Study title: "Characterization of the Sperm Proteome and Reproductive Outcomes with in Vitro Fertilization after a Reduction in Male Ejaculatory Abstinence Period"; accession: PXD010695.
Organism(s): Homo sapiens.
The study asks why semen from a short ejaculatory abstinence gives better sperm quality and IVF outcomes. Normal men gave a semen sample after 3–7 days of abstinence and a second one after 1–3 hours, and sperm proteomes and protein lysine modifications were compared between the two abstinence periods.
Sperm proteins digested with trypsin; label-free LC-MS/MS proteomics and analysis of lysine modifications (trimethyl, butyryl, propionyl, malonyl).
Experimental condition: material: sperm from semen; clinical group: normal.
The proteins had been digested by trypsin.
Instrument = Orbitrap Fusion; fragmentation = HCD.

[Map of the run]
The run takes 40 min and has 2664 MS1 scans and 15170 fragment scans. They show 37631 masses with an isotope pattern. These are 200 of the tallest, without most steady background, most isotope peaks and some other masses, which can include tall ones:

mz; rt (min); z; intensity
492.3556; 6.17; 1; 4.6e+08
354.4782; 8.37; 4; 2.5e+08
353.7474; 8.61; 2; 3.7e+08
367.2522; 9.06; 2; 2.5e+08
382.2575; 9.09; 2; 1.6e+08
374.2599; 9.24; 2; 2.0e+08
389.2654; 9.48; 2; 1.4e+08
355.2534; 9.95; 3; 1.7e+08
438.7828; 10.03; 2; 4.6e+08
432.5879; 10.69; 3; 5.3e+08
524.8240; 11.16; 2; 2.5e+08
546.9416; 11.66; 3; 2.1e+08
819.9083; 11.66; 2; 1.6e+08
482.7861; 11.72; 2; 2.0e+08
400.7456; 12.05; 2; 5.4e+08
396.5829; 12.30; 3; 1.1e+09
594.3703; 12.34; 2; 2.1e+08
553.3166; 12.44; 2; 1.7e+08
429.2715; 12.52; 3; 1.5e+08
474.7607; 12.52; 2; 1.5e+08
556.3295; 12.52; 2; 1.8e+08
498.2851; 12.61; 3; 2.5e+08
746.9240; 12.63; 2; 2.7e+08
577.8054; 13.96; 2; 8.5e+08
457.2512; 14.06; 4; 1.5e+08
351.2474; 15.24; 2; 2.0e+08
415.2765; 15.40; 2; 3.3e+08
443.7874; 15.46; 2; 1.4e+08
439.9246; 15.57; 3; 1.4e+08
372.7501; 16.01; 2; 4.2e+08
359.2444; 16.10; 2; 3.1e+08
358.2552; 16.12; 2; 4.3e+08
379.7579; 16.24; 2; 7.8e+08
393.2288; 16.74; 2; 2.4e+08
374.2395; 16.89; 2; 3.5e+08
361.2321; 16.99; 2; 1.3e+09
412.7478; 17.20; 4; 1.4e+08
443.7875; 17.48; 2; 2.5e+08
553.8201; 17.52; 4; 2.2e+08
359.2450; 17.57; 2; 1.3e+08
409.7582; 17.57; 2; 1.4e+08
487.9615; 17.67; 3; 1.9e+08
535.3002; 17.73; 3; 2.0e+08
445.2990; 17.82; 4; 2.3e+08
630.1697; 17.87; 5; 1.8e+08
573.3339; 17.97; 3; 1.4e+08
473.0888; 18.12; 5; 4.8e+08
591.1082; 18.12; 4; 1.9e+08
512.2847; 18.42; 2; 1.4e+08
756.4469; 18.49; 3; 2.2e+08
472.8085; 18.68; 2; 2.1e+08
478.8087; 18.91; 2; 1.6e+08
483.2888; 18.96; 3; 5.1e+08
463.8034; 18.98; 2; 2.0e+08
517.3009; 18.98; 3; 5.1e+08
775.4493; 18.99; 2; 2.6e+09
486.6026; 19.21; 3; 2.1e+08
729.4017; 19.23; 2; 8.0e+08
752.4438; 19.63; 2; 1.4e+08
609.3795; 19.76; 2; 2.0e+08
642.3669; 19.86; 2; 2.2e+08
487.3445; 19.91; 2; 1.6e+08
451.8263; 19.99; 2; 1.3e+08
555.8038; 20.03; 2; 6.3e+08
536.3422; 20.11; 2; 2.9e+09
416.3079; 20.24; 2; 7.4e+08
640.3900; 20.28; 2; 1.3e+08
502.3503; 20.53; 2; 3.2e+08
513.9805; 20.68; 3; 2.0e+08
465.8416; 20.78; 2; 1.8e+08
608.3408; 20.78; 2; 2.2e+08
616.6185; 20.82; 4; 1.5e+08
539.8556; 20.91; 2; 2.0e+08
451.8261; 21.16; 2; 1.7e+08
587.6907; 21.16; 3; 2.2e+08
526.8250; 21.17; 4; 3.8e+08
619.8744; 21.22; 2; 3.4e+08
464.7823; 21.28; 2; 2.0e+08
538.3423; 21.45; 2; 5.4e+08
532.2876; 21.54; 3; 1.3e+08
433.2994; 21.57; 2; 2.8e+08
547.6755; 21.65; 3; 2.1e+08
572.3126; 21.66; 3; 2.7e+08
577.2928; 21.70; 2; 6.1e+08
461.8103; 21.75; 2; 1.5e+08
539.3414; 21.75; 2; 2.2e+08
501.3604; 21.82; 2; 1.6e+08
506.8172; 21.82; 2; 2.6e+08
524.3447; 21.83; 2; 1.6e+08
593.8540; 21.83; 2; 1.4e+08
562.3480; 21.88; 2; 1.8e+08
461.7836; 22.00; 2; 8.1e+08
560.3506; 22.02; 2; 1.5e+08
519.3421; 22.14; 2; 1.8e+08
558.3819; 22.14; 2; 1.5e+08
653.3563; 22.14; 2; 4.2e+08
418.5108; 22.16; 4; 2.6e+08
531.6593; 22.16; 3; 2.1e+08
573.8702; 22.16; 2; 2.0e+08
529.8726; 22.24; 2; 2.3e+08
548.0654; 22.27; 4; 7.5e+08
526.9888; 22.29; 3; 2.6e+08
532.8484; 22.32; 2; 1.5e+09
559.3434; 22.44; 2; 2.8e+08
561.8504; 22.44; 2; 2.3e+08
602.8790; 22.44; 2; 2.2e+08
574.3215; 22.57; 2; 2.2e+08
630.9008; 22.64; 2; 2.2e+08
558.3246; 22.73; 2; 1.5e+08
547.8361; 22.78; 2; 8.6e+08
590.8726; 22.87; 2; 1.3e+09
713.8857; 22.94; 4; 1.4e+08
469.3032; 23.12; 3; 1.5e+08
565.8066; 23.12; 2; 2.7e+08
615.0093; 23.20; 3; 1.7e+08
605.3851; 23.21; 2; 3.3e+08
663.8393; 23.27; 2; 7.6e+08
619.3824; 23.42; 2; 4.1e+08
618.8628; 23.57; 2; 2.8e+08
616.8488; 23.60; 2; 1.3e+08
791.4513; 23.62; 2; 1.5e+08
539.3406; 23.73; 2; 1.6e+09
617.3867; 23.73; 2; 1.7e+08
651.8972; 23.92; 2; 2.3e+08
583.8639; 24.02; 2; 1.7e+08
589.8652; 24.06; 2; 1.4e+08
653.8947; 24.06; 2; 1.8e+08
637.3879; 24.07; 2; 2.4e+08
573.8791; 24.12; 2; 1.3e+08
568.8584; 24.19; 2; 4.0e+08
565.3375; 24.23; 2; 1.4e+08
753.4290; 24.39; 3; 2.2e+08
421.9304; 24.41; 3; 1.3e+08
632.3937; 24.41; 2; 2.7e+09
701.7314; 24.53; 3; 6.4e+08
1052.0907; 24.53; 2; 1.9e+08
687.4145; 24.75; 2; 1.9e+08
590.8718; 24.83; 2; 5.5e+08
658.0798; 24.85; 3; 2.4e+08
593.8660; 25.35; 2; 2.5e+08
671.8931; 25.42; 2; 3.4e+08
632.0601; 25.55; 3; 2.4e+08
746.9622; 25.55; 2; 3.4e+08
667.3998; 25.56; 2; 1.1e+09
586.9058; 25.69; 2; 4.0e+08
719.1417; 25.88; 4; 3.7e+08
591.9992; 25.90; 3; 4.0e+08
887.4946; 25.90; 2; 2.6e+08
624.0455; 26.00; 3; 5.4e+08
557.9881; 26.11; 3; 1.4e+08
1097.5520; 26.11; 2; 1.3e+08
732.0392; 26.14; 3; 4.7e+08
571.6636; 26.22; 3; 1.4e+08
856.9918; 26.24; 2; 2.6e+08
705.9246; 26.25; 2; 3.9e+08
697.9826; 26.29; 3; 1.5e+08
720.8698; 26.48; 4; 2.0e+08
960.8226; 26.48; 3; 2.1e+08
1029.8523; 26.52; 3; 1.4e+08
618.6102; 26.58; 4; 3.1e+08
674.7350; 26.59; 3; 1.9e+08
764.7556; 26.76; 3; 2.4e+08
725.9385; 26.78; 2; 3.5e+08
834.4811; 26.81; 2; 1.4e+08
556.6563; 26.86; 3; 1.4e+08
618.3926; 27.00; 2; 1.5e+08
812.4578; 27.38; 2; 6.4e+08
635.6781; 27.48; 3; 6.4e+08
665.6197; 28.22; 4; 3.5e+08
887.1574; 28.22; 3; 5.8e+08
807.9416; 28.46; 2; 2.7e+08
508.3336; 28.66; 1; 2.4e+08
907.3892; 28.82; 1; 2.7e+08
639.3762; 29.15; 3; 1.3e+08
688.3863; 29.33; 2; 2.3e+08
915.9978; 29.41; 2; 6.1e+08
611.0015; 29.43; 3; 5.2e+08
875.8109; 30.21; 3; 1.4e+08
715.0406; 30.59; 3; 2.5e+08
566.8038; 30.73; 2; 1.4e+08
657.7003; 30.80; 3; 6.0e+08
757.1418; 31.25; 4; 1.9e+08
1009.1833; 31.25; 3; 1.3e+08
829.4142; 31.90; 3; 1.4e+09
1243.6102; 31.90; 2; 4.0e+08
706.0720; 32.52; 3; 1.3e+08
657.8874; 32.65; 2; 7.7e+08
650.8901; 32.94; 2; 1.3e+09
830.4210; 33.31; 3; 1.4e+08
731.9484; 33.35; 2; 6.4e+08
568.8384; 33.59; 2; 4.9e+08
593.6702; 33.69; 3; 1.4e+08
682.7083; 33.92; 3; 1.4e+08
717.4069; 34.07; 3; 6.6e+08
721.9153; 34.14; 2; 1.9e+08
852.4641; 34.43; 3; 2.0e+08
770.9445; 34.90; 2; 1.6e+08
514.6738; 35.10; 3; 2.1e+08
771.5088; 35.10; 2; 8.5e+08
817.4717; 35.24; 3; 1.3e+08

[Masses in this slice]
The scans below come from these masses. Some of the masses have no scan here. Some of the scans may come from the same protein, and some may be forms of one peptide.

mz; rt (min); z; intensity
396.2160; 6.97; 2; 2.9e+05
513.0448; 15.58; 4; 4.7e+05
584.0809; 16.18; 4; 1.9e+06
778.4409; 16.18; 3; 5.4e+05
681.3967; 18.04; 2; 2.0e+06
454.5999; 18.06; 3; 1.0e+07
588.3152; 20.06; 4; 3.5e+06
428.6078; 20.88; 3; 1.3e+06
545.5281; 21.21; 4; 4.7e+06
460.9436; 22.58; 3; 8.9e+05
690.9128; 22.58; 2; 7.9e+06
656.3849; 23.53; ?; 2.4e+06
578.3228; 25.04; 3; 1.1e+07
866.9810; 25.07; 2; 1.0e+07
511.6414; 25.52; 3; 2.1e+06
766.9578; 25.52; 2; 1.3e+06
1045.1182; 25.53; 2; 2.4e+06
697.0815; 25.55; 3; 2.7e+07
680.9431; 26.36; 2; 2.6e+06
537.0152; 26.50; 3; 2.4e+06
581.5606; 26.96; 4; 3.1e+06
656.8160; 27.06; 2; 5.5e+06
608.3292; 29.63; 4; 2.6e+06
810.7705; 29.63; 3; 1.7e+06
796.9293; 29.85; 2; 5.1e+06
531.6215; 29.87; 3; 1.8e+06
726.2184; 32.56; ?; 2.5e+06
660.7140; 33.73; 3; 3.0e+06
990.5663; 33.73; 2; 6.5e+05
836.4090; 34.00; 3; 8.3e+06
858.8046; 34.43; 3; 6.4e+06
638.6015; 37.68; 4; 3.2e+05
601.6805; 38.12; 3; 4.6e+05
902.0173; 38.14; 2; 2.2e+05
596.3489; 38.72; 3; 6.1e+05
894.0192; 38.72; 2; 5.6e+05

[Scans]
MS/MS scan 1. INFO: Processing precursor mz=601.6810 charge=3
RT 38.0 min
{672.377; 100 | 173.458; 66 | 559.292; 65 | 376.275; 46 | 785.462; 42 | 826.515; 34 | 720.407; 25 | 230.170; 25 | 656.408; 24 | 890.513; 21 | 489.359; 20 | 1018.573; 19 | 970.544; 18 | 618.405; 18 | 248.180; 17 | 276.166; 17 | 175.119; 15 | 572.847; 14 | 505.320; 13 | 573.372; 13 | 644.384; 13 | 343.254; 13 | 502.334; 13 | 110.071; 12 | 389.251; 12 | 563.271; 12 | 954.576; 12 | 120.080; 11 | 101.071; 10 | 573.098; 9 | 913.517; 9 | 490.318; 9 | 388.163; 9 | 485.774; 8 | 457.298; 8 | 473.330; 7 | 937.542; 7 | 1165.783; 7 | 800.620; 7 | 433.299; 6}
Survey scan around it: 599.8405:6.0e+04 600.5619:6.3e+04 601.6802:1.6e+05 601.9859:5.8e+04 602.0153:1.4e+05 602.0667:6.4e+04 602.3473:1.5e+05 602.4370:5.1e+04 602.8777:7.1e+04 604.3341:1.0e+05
Assignments:
- y1 +R, 175.119
- y2 +T, 276.166
- y3 +L, 389.251
- y4 +L, 502.334
- y5 +A, 573.372
- y6 +M(+15.99), 720.407
- y8 +GI, 890.513
- y9 +Q, 1018.573
- b3 +(+229.16)-EAE, 559.292
- b4 +I, 672.377
- b5 +I, 785.462
- b6 +Q, 913.517
- b7 +G, 970.544
- y6-CH4SO, 656.408
- y8-CH4SO, 826.515
- y9-CH4SO, 954.576
- a4, 644.384
- imm(Q), 101.071
- intact tag, 230.170
Putative peptide: (+229.16)-EAEIIQGIM(+15.99)ALLTR, firm

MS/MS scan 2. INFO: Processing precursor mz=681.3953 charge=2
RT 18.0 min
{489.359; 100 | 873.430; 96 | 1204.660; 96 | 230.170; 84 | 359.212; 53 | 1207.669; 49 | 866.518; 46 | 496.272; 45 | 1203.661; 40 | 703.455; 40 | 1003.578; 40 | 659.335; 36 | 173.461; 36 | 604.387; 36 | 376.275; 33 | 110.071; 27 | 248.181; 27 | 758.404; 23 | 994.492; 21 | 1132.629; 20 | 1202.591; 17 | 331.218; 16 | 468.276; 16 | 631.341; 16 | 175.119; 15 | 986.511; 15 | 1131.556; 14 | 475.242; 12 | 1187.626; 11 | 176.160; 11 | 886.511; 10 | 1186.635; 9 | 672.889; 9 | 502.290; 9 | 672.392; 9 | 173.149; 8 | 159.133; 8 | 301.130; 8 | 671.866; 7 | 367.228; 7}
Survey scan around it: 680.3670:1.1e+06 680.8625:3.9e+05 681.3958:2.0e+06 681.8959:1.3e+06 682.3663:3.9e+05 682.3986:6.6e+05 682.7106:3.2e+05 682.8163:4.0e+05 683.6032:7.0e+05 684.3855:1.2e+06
Assignments:
- y1 +K(+229.16), 376.275
- y2 +L, 489.359
- y3 +D, 604.387
- y4 +V, 703.455
- y5 +Y, 866.518
- y6 +H, 1003.578
- y6^2, 502.290
- b1 +(+229.16)-E, 359.212
- b2 +H, 496.272
- b3 +Y, 659.335
- b4 +V, 758.404
- b5 +D, 873.430
- b6 +L, 986.511
- a1, 331.218
- a2, 468.276
- a3, 631.341
- parent-H2O^2, 672.392
- internal HY, 301.130
- imm(H), 110.071
- intact tag, 230.170
- parent-H2O^2 isotope, 672.889
Putative peptide: (+229.16)-EHYVDLK(+229.16), firm

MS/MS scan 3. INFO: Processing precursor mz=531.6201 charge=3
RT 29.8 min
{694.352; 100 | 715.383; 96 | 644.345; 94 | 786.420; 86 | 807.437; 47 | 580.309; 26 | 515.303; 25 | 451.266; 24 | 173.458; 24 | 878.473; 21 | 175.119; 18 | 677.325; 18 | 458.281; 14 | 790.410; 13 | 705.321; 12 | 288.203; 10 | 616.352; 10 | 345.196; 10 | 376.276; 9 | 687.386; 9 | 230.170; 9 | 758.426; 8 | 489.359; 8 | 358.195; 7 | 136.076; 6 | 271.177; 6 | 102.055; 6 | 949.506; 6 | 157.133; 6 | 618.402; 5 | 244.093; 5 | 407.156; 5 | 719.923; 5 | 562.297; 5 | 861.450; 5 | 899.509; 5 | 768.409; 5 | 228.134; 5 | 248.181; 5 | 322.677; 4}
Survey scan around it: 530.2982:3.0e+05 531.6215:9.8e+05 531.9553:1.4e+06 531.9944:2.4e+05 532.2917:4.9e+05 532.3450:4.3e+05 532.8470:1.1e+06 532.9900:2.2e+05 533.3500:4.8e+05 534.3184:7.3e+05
Assignments:
- y1 +R, 175.119
- y2 +L, 288.203
- y3 +Y, 451.266
- y4 +E, 580.309
- y5 +N, 694.352
- y6 +L, 807.437
- y7 +A, 878.473
- y8 +A, 949.506
- b1 +(+229.16)-D, 345.196
- b2 +L, 458.281
- b3 +G, 515.303
- b4 +E, 644.345
- b5 +A, 715.383
- b6 +A, 786.420
- b7 +L, 899.509
- y2-NH3, 271.177
- y4-H2O, 562.297
- y5-NH3, 677.325
- y6-NH3, 790.410
- y7-NH3, 861.450
- b6-H2O, 768.409
- a4, 616.352
- a5, 687.386
- a6, 758.426
- internal LN, 228.134
- internal NE, 244.093
- internal NEY, 407.156
- imm(E), 102.055
- imm(Y), 136.076
- intact tag, 230.170
Putative peptide: (+229.16)-DLGEAALNEYLR, firm

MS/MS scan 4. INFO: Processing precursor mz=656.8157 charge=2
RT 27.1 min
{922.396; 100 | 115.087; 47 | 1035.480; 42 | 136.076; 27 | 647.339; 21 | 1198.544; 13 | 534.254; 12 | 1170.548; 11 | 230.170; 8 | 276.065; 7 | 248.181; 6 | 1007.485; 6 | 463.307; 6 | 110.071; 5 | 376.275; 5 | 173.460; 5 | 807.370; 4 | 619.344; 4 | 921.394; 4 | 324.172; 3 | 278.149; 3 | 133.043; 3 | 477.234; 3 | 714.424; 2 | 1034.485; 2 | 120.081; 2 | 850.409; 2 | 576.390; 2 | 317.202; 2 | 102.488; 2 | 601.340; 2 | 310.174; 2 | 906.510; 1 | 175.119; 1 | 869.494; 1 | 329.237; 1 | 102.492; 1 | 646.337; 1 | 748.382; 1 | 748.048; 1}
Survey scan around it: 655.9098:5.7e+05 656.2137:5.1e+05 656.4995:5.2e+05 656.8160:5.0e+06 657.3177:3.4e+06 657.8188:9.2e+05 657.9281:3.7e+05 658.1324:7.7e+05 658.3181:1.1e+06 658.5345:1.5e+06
Assignments: no assignments
Putative peptide: no reliable match

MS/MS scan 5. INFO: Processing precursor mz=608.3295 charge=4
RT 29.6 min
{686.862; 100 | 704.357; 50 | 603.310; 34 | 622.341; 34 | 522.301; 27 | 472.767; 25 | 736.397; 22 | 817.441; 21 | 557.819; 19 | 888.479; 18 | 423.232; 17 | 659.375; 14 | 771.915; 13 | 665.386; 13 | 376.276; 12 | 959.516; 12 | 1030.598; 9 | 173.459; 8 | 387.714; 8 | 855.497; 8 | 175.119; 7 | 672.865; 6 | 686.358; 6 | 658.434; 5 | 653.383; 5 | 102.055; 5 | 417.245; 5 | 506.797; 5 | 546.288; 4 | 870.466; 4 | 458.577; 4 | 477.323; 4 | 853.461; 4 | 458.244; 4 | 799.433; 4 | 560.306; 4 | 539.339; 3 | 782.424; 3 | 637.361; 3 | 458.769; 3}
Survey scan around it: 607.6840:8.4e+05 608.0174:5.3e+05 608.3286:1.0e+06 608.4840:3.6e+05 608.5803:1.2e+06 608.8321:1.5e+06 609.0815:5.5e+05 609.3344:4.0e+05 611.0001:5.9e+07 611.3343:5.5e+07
Assignments:
- y1 +R, 175.119
- y3 +LE, 417.245
- y4 +E, 546.288
- y5 +G, 603.310
- y6 +T, 704.357
- y7 +L, 817.441
- y8 +A, 888.479
- y9 +A, 959.516
- b4, 637.361
- b5^2 +H, 387.714
- b6^2 +A, 423.232
- b7^2 +V, 472.767
- b8^2 +V, 522.301
- b9^2 +A, 557.819
- b10^2 +E, 622.341
- b11^2 +E, 686.862
- b11^3, 458.244
- b12^2 +V, 736.397
- b13^2 +A, 771.915
- y7-H2O, 799.433
- y8-H2O, 870.466
- imm(E), 102.055
- b11^3 isotope, 458.577
Putative peptide: (+229.16)-AHQAHAVVAEEVAALTGELER, firm

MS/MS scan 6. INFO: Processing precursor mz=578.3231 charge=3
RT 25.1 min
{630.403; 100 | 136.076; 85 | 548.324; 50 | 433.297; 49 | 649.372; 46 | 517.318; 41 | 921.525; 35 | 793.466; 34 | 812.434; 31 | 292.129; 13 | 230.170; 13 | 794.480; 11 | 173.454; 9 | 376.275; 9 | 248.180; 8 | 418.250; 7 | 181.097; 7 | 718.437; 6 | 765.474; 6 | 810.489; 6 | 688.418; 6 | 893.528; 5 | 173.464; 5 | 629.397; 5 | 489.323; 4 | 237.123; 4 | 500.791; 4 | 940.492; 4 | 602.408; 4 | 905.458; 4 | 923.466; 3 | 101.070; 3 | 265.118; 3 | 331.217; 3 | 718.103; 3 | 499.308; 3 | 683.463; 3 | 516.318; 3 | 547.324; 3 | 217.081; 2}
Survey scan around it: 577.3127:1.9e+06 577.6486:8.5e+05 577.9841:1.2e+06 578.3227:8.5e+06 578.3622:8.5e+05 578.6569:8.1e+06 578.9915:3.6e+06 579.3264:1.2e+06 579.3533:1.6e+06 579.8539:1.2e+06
Assignments:
- y1 +K(+229.16), 376.275
- y2 +G, 433.297
- y3 +D, 548.324
- y4 +T, 649.372
- y5 +Y, 812.434
- y6 +Q, 940.492
- b1 +(+229.16)-T, 331.217
- b2 +S, 418.250
- b3 +V, 517.318
- b4 +L, 630.403
- b5 +Y, 793.466
- b6 +Q, 921.525
- y6-NH3, 923.466
- b3-H2O, 499.308
- a3, 489.323
- a4, 602.408
- a5, 765.474
- a6, 893.528
- internal TD, 217.081
- internal YT-CO, 237.123
- internal YT, 265.118
- internal YQ, 292.129
- imm(Q), 101.070
- imm(Y), 136.076
- intact tag, 230.170
Putative peptide: (+229.16)-TSVLYQYTDGK(+229.16), firm

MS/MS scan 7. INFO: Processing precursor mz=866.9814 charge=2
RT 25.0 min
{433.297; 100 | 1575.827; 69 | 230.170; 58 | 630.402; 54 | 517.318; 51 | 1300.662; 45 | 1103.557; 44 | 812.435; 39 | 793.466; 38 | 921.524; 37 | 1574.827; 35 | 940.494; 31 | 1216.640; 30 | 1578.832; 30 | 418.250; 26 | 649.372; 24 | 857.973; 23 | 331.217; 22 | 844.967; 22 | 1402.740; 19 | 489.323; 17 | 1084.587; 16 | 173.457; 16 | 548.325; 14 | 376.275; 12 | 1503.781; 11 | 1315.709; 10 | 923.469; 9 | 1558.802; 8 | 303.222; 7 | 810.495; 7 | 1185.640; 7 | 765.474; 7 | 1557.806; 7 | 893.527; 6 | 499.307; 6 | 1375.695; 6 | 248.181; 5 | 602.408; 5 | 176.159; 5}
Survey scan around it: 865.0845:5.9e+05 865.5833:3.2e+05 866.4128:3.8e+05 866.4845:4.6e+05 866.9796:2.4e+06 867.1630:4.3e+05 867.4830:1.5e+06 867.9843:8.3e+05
The same neutral mass as scan 6, in a different charge state and at about the same time. The peaks in common include that scan's b5, b6, y1, y2, y3, y4, y5 and y6.
Assignments:
- y1 +K(+229.16), 376.275
- y2 +G, 433.297
- y3 +D, 548.325
- y4 +T, 649.372
- y5 +Y, 812.435
- y6 +Q, 940.494
- y7 +Y, 1103.557
- y8 +L, 1216.640
- y9 +V, 1315.709
- y10 +S, 1402.740
- b1 +(+229.16)-T, 331.217
- b2 +S, 418.250
- b3 +V, 517.318
- b4 +L, 630.402
- b5 +Y, 793.466
- b6 +Q, 921.524
- b7 +Y, 1084.587
- b8 +T, 1185.640
- b9 +D, 1300.662
- y6-NH3, 923.469
- b3-H2O, 499.307
- a1, 303.222
- a3, 489.323
- a4, 602.408
- a5, 765.474
- a6, 893.527
- parent-H2O^2, 857.973
- intact tag, 230.170
Putative peptide: (+229.16)-TSVLYQYTDGK(+229.16), firm

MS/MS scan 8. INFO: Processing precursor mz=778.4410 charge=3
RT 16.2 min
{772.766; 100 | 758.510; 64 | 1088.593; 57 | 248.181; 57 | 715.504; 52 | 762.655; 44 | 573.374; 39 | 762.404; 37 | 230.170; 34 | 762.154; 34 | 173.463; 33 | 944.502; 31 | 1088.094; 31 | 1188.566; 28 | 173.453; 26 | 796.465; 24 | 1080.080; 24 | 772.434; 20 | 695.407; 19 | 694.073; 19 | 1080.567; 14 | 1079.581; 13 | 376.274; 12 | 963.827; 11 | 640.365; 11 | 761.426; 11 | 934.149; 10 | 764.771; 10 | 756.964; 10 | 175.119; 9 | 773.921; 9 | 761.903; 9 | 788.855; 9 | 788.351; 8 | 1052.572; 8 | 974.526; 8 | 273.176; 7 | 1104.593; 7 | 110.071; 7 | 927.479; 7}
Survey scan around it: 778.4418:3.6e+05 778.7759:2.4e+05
Assignments:
- y1 +K(+229.16), 376.274
- y6^2, 573.374
- y8^2 +ED, 695.407
- y13^2, 974.526
- b6, 944.502
- b8 +ED, 1188.566
- b6-NH3, 927.479
- parent-H2O^3, 772.434
- parent-NH3^3, 772.766
- intact tag, 230.170
Putative peptide: (+229.16)-RENLSDEDK(+229.16)LNNAK(+229.16), good

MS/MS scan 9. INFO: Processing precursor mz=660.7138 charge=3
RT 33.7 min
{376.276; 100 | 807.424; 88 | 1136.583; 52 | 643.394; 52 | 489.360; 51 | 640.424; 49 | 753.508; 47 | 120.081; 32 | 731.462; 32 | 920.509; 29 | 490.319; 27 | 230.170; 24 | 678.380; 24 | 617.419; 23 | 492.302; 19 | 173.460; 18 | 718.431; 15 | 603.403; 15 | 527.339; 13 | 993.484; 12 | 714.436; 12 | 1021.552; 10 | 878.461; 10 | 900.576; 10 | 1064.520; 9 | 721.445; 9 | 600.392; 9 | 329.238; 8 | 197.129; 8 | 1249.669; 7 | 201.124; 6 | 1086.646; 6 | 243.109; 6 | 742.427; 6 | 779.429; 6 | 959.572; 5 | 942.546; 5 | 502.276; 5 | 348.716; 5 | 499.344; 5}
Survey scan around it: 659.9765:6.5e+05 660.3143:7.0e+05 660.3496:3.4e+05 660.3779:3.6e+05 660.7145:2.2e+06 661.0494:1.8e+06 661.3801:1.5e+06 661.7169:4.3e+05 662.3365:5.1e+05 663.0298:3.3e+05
Assignments:
- y1 +K(+229.16), 376.276
- y2 +I, 489.360
- y3 +Q, 617.419
- y4 +N, 731.462
- y6 +DL, 959.572
- b1 +(+229.16)-V, 329.238
- b2 +Y, 492.302
- b3 +W, 678.380
- b4 +E, 807.424
- b5 +L, 920.509
- b6 +T, 1021.552
- b7 +D, 1136.583
- b8 +L, 1249.669
- y3-NH3, 600.392
- y4-NH3, 714.436
- y6-NH3, 942.546
- a4, 779.429
- internal NQ, 243.109
- intact tag, 230.170
Putative peptide: (+229.16)-VYWELTDLNQIK(+229.16), firm

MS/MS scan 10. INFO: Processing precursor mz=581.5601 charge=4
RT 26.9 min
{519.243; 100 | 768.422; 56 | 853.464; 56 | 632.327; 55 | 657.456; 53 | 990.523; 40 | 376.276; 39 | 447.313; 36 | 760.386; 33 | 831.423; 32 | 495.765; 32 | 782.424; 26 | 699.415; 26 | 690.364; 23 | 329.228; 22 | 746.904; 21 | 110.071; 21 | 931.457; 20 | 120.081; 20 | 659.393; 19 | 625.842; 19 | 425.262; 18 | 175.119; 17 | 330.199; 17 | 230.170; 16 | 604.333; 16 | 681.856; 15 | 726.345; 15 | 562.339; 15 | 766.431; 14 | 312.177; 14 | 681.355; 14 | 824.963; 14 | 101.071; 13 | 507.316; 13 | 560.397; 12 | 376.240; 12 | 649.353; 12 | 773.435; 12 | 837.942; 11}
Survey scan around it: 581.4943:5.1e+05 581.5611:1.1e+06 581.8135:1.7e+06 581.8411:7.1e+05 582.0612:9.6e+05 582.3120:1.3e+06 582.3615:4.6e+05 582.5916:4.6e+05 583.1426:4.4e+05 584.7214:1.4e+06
Assignments:
- y1 +R, 175.119
- y2 +H, 312.177
- y3 +I, 425.262
- y6 +NQV, 766.431
- y7 +S, 853.464
- y8 +H, 990.523
- y8^2, 495.765
- y10^2 +FL, 625.842
- y11^2 +E, 690.364
- y12^2 +L, 746.904
- y13^2 +A, 782.424
- b2 +(+229.16)-EC(+57.02), 519.243
- b3 +L, 632.327
- b4 +Q, 760.386
- b5 +A, 831.423
- y11-H2O^2, 681.355
- y14-NH3^2, 837.942
- a3, 604.333
- imm(Q), 101.071
- imm(H), 110.071
- imm(F), 120.081
- intact tag, 230.170
- y11-H2O^2 isotope, 681.856
Putative peptide: (+229.16)-EC(+57.02)LQALEFLHSNQVIHR, firm

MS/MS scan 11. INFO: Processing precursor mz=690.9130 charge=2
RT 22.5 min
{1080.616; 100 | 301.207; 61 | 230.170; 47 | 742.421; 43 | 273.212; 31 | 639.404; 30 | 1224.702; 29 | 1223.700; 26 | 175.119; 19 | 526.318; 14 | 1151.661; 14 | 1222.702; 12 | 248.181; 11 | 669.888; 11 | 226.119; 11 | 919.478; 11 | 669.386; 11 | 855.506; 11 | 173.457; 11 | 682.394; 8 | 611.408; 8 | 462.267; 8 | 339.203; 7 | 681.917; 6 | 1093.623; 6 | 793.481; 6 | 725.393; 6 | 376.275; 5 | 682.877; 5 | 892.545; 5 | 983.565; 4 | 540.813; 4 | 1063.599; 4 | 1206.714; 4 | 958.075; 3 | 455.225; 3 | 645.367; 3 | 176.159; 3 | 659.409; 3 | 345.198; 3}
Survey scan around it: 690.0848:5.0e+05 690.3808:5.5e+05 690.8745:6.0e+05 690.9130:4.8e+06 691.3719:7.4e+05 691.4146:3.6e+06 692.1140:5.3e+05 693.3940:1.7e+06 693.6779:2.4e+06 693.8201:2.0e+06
Assignments:
- y1 +R, 175.119
- y6, 645.367
- y7 +P, 742.421
- y8 +L, 855.506
- y9 +Q, 983.565
- y10 +P, 1080.616
- y10^2, 540.813
- b1 +(+229.16)-A, 301.207
- b3 +PQ, 526.318
- b4 +L, 639.404
- b6 +PG, 793.481
- b7 +V, 892.545
- b9 +SN, 1093.623
- b10 +I, 1206.714
- y7-NH3, 725.393
- y10-NH3, 1063.599
- a1, 273.212
- a4, 611.408
- parent-NH3^2, 682.394
- internal PQ, 226.119
- internal PQL, 339.203
- internal PGVSN, 455.225
- intact tag, 230.170
Putative peptide: (+229.16)-APQLPGVSNIR, firm

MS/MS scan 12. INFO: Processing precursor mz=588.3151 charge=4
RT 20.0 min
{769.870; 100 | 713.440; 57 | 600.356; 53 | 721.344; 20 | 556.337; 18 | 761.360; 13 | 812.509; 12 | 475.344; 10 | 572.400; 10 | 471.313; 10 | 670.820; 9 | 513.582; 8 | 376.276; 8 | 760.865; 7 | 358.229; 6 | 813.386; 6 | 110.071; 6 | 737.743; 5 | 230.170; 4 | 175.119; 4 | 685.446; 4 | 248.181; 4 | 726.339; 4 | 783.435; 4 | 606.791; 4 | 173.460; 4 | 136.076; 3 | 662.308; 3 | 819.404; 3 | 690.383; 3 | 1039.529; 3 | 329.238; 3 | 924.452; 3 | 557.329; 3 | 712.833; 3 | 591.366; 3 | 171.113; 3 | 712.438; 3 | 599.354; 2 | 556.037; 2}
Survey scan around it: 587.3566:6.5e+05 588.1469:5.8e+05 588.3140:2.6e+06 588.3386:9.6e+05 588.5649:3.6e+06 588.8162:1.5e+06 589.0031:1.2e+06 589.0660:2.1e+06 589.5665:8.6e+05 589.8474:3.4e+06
Assignments:
- y1 +R, 175.119
- y6, 813.386
- y9^2 +NER, 606.791
- y10^2 +Q, 670.820
- y11^2 +T, 721.344
- y12^2 +P, 769.870
- y12^3, 513.582
- y13^2 +V, 819.404
- b1 +(+229.16)-Q, 358.229
- b2 +L, 471.313
- b3 +E, 600.356
- b4 +L, 713.440
- b5 +V, 812.509
- y10-NH3^2, 662.308
- y11-NH3^2, 712.833
- y12-H2O^2, 760.865
- y12-NH3^2, 761.360
- a4, 685.446
- imm(H), 110.071
- intact tag, 230.170
Putative peptide: (+229.16)-QLELVPTQNERPIHMC(+57.02)R, firm

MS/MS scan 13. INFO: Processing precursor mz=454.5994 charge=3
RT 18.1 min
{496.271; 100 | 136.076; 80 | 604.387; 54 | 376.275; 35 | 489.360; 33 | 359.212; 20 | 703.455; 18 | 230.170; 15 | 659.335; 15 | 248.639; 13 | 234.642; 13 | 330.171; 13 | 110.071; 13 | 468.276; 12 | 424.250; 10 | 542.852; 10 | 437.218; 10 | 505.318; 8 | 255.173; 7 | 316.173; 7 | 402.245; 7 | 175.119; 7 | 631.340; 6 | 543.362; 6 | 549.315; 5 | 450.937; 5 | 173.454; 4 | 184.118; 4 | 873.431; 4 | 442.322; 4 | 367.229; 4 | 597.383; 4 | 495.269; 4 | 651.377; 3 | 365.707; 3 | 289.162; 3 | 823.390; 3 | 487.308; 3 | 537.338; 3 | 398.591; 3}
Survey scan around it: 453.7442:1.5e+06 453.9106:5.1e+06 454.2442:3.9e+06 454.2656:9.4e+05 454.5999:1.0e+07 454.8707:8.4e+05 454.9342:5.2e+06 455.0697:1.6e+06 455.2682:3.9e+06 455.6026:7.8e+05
Same neutral mass as scan 2, at another charge and at about the same time. Shared peaks include that scan's b1, b2, b3, b5, y1, y2, y3 and y4.
Assignments:
- y1 +K(+229.16), 376.275
- y2 +L, 489.360
- y3 +D, 604.387
- y4 +V, 703.455
- b1 +(+229.16)-E, 359.212
- b2 +H, 496.271
- b2^2, 248.639
- b3 +Y, 659.335
- b3^2, 330.171
- b5 +VD, 873.431
- b5^2, 437.218
- a2, 468.276
- a3, 631.340
- imm(H), 110.071
- imm(Y), 136.076
- intact tag, 230.170
Putative peptide: (+229.16)-EHYVDLK(+229.16), firm
Another precursor seems to contribute: (+229.16)-HGINC(+57.02)FINR/3 at m/z 453.91, with y1 175.119, y2 289.162, y3 402.245, b2 424.250, b3 537.338, y4 549.315, b4 651.377, y6 823.390

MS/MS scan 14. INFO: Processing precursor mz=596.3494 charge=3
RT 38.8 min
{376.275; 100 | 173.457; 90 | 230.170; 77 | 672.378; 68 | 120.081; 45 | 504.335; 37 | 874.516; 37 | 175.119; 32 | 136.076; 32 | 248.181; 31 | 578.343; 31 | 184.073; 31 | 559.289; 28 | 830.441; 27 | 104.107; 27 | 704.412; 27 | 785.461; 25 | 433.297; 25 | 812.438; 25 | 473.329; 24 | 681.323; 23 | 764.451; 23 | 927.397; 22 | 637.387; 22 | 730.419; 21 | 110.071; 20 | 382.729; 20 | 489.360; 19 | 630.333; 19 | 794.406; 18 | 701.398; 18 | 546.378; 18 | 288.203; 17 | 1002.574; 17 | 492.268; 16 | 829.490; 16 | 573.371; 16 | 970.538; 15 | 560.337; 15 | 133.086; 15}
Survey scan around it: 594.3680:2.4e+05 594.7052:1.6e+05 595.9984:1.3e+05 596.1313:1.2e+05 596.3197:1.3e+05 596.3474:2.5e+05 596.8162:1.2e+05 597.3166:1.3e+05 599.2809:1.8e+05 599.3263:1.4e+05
Against scan 1, this peptide measures about 15.99 Da lighter. Shared peaks include scan 1's b3, b4, b5, b7, y1 and y5. Shifted by that mass: that scan's y6 to 704.412, y8 to 874.516, y9 to 1002.574.
Assignments:
- y1 +R, 175.119
- y5, 573.371
- y6 +M, 704.412
- y8 +GI, 874.516
- y9 +Q, 1002.574
- b3 +(+229.16)-EAE, 559.289
- b4 +I, 672.378
- b5 +I, 785.461
- b7 +QG, 970.538
- intact tag, 230.170
Putative peptide: (+229.16)-EAEIIQGIMALLTR, firm

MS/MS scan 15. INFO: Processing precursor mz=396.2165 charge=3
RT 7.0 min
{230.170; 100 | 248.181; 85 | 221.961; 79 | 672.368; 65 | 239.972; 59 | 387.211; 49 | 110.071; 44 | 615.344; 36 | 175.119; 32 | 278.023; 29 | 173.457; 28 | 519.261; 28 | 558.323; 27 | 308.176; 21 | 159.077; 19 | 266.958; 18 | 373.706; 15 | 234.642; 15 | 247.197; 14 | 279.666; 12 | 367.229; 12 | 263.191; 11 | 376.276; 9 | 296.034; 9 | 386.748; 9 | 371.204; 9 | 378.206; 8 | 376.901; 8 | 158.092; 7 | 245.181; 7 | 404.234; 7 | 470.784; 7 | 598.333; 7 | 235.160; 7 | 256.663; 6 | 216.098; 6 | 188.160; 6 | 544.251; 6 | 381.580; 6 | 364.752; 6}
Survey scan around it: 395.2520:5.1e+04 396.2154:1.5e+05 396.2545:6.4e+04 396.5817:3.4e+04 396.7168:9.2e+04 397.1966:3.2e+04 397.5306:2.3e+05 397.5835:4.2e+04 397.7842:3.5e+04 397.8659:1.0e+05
Assignments:
- y1 +R, 175.119
- y3^2 +HR, 234.642
- y4 +F, 615.344
- y4^2, 308.176
- y5 +G, 672.368
- y1-NH3, 158.092
- imm(H), 110.071
- intact tag, 230.170
Putative peptide: (+229.16)-GGGGGGFHRR, speculative

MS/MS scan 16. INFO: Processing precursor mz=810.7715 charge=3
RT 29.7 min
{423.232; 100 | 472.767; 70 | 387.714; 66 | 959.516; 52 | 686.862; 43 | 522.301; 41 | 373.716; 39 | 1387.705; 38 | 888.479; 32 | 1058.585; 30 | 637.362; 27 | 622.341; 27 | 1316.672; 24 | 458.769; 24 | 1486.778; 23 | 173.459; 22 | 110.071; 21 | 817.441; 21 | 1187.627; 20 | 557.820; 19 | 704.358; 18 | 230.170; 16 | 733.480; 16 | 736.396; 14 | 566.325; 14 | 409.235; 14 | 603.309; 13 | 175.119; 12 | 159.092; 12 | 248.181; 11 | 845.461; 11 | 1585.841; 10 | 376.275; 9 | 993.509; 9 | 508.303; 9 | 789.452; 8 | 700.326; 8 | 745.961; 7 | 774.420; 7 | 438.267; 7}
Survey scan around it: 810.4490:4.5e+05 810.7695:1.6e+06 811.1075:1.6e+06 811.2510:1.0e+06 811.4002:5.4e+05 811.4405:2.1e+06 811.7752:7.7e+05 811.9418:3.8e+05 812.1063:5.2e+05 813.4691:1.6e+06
The same neutral mass as scan 5, at another charge and at about the same time. Recurring here: scan 5's b11^2, b12^2, y1, y5, y6, y7, y8 and y9.
Assignments:
- y1 +R, 175.119
- y5, 603.309
- y6 +T, 704.358
- y7 +L, 817.441
- y8 +A, 888.479
- y9 +A, 959.516
- y10 +V, 1058.585
- y11 +E, 1187.627
- y12 +E, 1316.672
- y13 +A, 1387.705
- y14 +V, 1486.778
- y15 +V, 1585.841
- b2 +(+229.16)-AH, 438.267
- b3 +Q, 566.325
- b4 +A, 637.362
- b5 +H, 774.420
- b5^2, 387.714
- b6 +A, 845.461
- b6^2, 423.232
- b7^2 +V, 472.767
- b8^2 +V, 522.301
- b9^2 +A, 557.820
- b10^2 +E, 622.341
- b11^2 +E, 686.862
- b12^2 +V, 736.396
- imm(H), 110.071
- intact tag, 230.170
Putative peptide: (+229.16)-AHQAHAVVAEEVAALTGELER, firm

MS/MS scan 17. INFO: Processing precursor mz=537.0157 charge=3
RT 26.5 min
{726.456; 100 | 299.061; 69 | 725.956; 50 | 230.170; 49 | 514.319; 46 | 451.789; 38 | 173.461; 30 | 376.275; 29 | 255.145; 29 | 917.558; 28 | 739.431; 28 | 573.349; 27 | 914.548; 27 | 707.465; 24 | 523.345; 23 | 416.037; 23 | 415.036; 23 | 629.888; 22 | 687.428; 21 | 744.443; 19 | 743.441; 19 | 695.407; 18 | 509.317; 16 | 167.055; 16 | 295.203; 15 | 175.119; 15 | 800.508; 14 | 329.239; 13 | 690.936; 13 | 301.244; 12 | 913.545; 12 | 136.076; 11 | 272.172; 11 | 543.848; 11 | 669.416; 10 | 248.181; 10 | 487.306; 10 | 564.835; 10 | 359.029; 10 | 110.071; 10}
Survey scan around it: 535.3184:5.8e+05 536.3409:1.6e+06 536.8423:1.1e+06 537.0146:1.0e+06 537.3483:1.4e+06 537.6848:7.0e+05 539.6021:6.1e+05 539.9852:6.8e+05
Assignments:
- y1 +K(+229.16), 376.275
- y2 +F, 523.345
- y4 +AL, 707.465
- b4^2, 451.789
- b5^2 +A, 487.306
- b6^2 +L, 543.848
- intact tag, 230.170
Putative peptide: (+229.16)-SLK(+229.16)DALFK(+229.16), good

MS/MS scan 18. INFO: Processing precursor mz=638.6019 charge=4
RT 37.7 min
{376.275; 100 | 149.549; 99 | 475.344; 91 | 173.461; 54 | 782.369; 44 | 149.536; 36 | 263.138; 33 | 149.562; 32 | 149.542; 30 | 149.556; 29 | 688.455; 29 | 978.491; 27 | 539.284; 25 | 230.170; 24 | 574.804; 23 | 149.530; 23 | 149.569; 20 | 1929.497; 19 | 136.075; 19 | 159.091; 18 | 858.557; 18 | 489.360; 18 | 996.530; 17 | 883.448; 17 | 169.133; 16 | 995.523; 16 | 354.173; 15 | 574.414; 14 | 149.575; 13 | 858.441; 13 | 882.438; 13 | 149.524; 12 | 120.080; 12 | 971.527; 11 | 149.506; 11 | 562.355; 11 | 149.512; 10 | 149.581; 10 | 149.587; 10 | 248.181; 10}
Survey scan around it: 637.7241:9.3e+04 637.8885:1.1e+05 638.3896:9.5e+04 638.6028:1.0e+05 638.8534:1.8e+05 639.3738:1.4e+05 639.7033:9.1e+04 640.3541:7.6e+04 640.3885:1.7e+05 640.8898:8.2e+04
Assignments:
- y1 +K(+229.16), 376.275
- y2 +V, 475.344
- y3 +V, 574.414
- y4 +N, 688.455
- y6 +GL, 858.557
- b5, 782.369
- b7 +PV, 978.491
- imm(Y), 136.075
- imm(W), 159.091
- intact tag, 230.170
Putative peptide: (+229.16)-YMNSGPVVAMVWEGLNVVK(+229.16), good

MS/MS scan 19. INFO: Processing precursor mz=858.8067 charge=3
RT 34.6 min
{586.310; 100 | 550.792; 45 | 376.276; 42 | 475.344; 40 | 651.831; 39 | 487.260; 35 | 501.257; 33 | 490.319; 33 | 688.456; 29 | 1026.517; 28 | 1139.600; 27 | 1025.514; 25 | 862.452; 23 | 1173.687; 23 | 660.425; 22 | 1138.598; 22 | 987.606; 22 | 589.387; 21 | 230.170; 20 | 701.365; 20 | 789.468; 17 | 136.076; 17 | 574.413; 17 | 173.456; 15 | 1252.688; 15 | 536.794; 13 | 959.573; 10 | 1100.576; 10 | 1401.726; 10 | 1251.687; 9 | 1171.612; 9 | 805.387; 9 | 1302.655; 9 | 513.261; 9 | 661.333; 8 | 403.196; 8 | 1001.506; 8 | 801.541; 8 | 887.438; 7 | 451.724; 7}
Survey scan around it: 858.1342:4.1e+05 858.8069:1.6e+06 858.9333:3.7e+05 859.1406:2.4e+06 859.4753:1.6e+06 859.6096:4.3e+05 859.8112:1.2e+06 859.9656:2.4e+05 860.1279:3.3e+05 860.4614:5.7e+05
Assignments:
- y1 +K(+229.16), 376.276
- y2 +V, 475.344
- y3 +V, 574.413
- y4 +N, 688.456
- y5 +L, 801.541
- y7 +EG, 987.606
- y8 +W, 1173.687
- b3 +(+229.16)-YMH, 661.333
- b5 +SG, 805.387
- b5^2, 403.196
- b6^2 +P, 451.724
- b7 +V, 1001.506
- b7^2, 501.257
- b8 +V, 1100.576
- b8^2, 550.792
- b9 +A, 1171.612
- b9^2, 586.310
- b10 +M, 1302.655
- b10^2, 651.831
- b11 +V, 1401.726
- b11^2, 701.365
- b14^2 +WEG, 887.438
- imm(Y), 136.076
- intact tag, 230.170
Putative peptide: (+229.16)-YMHSGPVVAMVWEGLNVVK(+229.16), firm

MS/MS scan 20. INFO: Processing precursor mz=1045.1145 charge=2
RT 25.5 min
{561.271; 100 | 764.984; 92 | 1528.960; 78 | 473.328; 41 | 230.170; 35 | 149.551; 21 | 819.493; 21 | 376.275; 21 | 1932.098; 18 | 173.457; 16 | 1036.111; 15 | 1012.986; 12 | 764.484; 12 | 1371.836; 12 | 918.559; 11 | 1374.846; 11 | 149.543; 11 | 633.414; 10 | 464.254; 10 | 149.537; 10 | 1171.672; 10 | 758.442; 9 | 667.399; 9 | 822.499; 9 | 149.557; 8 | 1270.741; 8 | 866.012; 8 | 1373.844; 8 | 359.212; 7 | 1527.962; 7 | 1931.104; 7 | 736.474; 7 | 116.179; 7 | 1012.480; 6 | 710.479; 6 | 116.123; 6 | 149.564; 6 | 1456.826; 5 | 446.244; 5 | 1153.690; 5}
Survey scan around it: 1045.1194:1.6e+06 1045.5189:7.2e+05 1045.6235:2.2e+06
Assignments:
- y1 +K(+229.16), 376.275
- y4 +GSI, 633.414
- y5 +W, 819.493
- y6 +V, 918.559
- y9^2 +PVK(+229.16), 736.474
- y10 +G, 1528.960
- y10^2, 764.984
- y11^2 +N(+0.98), 822.499
- y12^2 +S, 866.012
- b1 +(+229.16)-E, 359.212
- b2 +S, 446.244
- b3 +N(+0.98), 561.271
- b7, 1171.672
- b8 +V, 1270.741
- b9 +W, 1456.826
- parent-H2O^2, 1036.111
- intact tag, 230.170
Putative peptide: (+229.16)-ESN(+0.98)GPVK(+229.16)VWGSIK(+229.16), firm

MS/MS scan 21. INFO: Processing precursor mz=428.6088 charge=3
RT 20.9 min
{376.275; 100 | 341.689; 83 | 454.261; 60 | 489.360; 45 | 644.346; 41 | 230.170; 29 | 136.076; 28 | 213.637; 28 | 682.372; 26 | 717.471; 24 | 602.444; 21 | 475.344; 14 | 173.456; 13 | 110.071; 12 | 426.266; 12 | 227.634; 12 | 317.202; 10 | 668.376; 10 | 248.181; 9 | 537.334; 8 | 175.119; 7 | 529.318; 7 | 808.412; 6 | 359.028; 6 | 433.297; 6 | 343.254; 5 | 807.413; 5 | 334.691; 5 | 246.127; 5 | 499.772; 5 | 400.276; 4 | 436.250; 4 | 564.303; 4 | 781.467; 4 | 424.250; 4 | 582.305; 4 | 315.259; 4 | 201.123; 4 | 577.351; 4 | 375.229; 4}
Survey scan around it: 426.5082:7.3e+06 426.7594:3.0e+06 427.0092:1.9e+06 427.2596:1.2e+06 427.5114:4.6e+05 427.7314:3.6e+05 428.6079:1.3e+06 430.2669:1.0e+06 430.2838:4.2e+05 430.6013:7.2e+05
Assignments:
- y1 +K(+229.16), 376.275
- y2 +L, 489.360
- y3 +L, 602.444
- y4 +D, 717.471
- b1 +(+229.16)-S, 317.202
- b2 +H, 454.261
- b2^2, 227.634
- b4 +LD, 682.372
- b4^2, 341.689
- b2-H2O, 436.250
- a2, 426.266
- imm(H), 110.071
- intact tag, 230.170
Putative peptide: (+229.16)-SHLDLLK(+229.16), tentative; else (+229.16)-SHLDLIK(+229.16), tentative
Leucine and isoleucine cannot be told apart here.

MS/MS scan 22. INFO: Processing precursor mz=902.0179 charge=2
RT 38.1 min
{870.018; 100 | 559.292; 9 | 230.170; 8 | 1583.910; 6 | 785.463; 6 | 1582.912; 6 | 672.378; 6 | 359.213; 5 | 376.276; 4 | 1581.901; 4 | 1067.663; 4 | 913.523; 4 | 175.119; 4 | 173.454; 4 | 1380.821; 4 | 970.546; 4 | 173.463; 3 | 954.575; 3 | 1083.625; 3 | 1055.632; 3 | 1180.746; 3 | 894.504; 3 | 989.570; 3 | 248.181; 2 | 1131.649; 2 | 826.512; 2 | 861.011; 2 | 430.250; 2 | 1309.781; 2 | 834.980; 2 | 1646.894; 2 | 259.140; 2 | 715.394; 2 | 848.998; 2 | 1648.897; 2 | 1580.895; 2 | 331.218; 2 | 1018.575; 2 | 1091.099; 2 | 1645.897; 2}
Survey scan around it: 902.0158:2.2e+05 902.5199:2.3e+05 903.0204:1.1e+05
The same neutral mass as scan 1, in a different charge state and at about the same time. The peaks in common include scan 1's b3, b4, b5, b6, b7, y1 and y9.
Assignments:
- y1 +R, 175.119
- y9, 1018.575
- y10 +I, 1131.649
- b1 +(+229.16)-E, 359.213
- b2 +A, 430.250
- b3 +E, 559.292
- b4 +I, 672.378
- b5 +I, 785.463
- b6 +Q, 913.523
- b7 +G, 970.546
- b8 +I, 1083.625
- y2-NH3, 259.140
- y8-CH4SO, 826.512
- y9-CH4SO, 954.575
- y10-CH4SO, 1067.663
- y11-CH4SO, 1180.746
- y12-CH4SO, 1309.781
- y13-CH4SO, 1380.821
- a1, 331.218
- a8, 1055.632
- parent-CH4SO^2, 870.018
- intact tag, 230.170
Putative peptide: (+229.16)-EAEIIQGIM(+15.99)ALLTR, firm

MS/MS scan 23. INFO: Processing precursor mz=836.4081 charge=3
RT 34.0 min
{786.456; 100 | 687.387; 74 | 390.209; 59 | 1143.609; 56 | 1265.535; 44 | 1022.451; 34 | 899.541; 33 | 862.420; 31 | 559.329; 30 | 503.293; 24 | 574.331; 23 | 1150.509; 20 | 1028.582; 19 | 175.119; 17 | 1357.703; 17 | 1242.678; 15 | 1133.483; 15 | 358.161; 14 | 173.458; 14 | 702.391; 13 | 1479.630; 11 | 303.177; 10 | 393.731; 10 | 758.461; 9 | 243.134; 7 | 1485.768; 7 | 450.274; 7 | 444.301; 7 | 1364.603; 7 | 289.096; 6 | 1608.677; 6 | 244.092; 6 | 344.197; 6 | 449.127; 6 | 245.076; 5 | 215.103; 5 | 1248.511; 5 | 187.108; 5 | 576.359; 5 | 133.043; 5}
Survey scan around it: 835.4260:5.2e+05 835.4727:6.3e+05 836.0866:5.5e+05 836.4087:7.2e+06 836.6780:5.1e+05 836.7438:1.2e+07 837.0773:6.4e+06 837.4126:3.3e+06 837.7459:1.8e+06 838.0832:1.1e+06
Assignments:
- y1 +R, 175.119
- y2 +Q, 303.177
- y3 +S, 390.209
- y4 +L, 503.293
- y5 +A, 574.331
- y6 +Q, 702.391
- y7 +C(+57.02), 862.420
- y8 +C(+57.02), 1022.451
- y9 +Q, 1150.509
- y10 +D, 1265.535
- y11 +V, 1364.603
- y12 +D, 1479.630
- y13 +E, 1608.677
- b2 +(+229.16)-TL, 444.301
- b3 +D, 559.329
- b4 +Q, 687.387
- b5 +V, 786.456
- b6 +L, 899.541
- b7 +E, 1028.582
- b8 +D, 1143.609
- b9 +V, 1242.678
- b10 +D, 1357.703
- b11 +Q, 1485.768
- y9-NH3, 1133.483
- y10-NH3, 1248.511
- a5, 758.461
- internal DV-CO, 187.108
- internal DV, 215.103
- internal LE, 243.134
- internal DQ, 244.092
- internal ED, 245.076
- internal QC(+57.02), 289.096
- internal LED, 358.161
- internal QC(+57.02)C(+57.02), 449.127
- imm(C(cam)), 133.043
Putative peptide: (+229.16)-TLDQVLEDVDQC(+57.02)C(+57.02)QALSQR, firm

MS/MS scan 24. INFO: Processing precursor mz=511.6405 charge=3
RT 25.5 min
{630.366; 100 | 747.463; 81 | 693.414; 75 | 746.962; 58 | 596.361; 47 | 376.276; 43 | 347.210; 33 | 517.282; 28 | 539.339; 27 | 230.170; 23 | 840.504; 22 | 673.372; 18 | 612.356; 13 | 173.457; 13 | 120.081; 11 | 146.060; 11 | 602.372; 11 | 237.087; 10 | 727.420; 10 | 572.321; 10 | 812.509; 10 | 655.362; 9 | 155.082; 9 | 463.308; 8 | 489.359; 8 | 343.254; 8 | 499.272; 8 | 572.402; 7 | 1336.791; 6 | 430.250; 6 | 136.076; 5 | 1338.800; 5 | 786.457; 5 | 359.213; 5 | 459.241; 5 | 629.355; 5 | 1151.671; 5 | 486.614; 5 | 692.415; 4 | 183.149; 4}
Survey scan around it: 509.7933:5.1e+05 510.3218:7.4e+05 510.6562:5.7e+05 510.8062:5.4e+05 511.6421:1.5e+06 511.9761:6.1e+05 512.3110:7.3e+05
Assignments:
- y1 +K(+229.16), 376.276
- y2 +Y, 539.339
- y3 +G, 596.361
- y4 +P, 693.414
- y4^2, 347.210
- b1 +(+229.16)-E, 359.213
- b2 +A, 430.250
- b3 +S, 517.282
- b4 +L, 630.366
- b5 +P, 727.420
- b6 +L, 840.504
- b3-H2O, 499.272
- b4-H2O, 612.356
- a4, 602.372
- a6, 812.509
- internal PG, 155.082
- imm(Y), 136.076
- intact tag, 230.170
Putative peptide: (+229.16)-EASLPLPGYK(+229.16), firm

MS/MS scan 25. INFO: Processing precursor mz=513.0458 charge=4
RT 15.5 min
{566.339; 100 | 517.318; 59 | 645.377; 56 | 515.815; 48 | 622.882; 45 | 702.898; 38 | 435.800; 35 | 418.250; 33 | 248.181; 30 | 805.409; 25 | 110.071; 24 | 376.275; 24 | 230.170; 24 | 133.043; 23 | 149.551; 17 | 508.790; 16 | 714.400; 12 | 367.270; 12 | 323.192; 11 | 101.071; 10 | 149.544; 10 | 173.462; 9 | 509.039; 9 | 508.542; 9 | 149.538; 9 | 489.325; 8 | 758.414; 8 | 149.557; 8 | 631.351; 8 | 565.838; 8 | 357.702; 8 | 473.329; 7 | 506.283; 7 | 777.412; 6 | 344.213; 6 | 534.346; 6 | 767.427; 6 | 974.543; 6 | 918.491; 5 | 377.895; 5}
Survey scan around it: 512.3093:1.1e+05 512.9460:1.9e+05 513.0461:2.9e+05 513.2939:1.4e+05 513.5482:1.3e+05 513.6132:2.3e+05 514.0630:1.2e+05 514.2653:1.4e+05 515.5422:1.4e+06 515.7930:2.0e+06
Assignments:
- y1 +K(+229.16), 376.275
- y2^2 +K(+229.16), 367.270
- y3^2 +H, 435.800
- y4^2 +C(+57.02), 515.815
- y4^3, 344.213
- y5^2 +T, 566.339
- y5^3, 377.895
- y6^2 +L, 622.882
- y7^2 +C(+57.02), 702.898
- b2 +(+229.16)-ST, 418.250
- b3 +V, 517.318
- b4 +Q, 645.377
- b5 +C(+57.02), 805.409
- b6 +L, 918.491
- y8-NH3^2, 758.414
- a3, 489.325
- a5, 777.412
- parent-H2O^4, 508.542
- parent-NH3^4, 508.790
- imm(Q), 101.071
- imm(H), 110.071
- imm(C(cam)), 133.043
- intact tag, 230.170
- parent-NH3^4 isotope, 509.039
Putative peptide: (+229.16)-STVQC(+57.02)LTC(+57.02)HK(+229.16)K(+229.16), firm

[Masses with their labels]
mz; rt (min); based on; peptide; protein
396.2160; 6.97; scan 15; (+229.16)-GGGGGGFHRR (only a guess); SFPQ, if the peptide is right
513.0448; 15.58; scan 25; (+229.16)-STVQC(+57.02)LTC(+57.02)HK(+229.16)K(+229.16); USP8
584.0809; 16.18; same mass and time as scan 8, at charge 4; (+229.16)-RENLSDEDK(+229.16)LNNAK(+229.16); PLS1
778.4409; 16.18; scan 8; (+229.16)-RENLSDEDK(+229.16)LNNAK(+229.16); PLS1
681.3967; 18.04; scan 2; (+229.16)-EHYVDLK(+229.16); NME2 (or a close relative)
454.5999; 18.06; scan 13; (+229.16)-EHYVDLK(+229.16); NME2 (or a close relative)
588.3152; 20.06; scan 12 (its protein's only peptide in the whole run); (+229.16)-QLELVPTQNERPIHMC(+57.02)R; PPIL6 (rests on one peptide)
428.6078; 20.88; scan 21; (+229.16)-SHLDLLK(+229.16) (I or L uncertain); FGGY (or a close relative)
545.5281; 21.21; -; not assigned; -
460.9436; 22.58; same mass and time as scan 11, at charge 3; (+229.16)-APQLPGVSNIR; SPAG8
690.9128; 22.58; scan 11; (+229.16)-APQLPGVSNIR; SPAG8
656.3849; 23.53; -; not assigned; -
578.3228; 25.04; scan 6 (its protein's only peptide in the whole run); (+229.16)-TSVLYQYTDGK(+229.16); RAB27A (rests on one peptide)
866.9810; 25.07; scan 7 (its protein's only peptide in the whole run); (+229.16)-TSVLYQYTDGK(+229.16); RAB27A (rests on one peptide)
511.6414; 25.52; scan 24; (+229.16)-EASLPLPGYK(+229.16); PLS1
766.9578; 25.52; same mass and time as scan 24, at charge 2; (+229.16)-EASLPLPGYK(+229.16); PLS1
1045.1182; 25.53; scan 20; (+229.16)-ESN(+0.98)GPVK(+229.16)VWGSIK(+229.16); SOD1
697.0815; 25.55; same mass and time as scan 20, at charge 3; (+229.16)-ESN(+0.98)GPVK(+229.16)VWGSIK(+229.16); SOD1
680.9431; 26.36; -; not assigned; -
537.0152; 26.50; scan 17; (+229.16)-SLK(+229.16)DALFK(+229.16); USP8
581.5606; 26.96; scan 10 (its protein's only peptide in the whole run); (+229.16)-EC(+57.02)LQALEFLHSNQVIHR; PAK1 (rests on one peptide)
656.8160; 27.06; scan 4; not assigned; -
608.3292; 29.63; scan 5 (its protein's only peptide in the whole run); (+229.16)-AHQAHAVVAEEVAALTGELER; ZNHIT2 (rests on one peptide)
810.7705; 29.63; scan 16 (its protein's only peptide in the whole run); (+229.16)-AHQAHAVVAEEVAALTGELER; ZNHIT2 (rests on one peptide)
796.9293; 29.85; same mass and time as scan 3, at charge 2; (+229.16)-DLGEAALNEYLR; ALDH1L1
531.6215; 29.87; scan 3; (+229.16)-DLGEAALNEYLR; ALDH1L1
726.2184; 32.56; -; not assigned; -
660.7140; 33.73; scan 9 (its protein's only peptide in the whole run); (+229.16)-VYWELTDLNQIK(+229.16); ITFG1 (rests on one peptide)
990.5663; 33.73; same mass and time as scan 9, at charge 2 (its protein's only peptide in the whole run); (+229.16)-VYWELTDLNQIK(+229.16); ITFG1 (rests on one peptide)
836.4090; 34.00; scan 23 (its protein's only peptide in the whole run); (+229.16)-TLDQVLEDVDQC(+57.02)C(+57.02)QALSQR; MTX2 (rests on one peptide)
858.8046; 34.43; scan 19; (+229.16)-YMHSGPVVAMVWEGLNVVK(+229.16); NME2 (or a close relative)
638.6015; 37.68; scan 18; (+229.16)-YMNSGPVVAMVWEGLNVVK(+229.16); NME2 (or a close relative)
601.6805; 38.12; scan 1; (+229.16)-EAEIIQGIM(+15.99)ALLTR; TEKT1
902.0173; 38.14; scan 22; (+229.16)-EAEIIQGIM(+15.99)ALLTR; TEKT1
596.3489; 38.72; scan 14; (+229.16)-EAEIIQGIMALLTR; TEKT1
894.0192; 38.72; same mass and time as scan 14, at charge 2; (+229.16)-EAEIIQGIMALLTR; TEKT1

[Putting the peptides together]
- Scans 2, 13, 18 and 19: 3 peptides of Isoform 3 of Nucleoside diphosphate kinase B (NME2, P22392-2). These scans cover residues 50-56, 67-85 and 182-200 of its 267 residues. Each could also come from a close relative.
- Scans 8 and 24: 2 peptides of Plastin-1 (PLS1, Q14651). These scans cover residues 42-51 and 572-585 of its 629 residues.
- Scans 17 and 25: 2 peptides of Ubiquitin carboxyl-terminal hydrolase 8 (USP8, P40818). These scans cover residues 276-283 and 932-942 of its 1118 residues.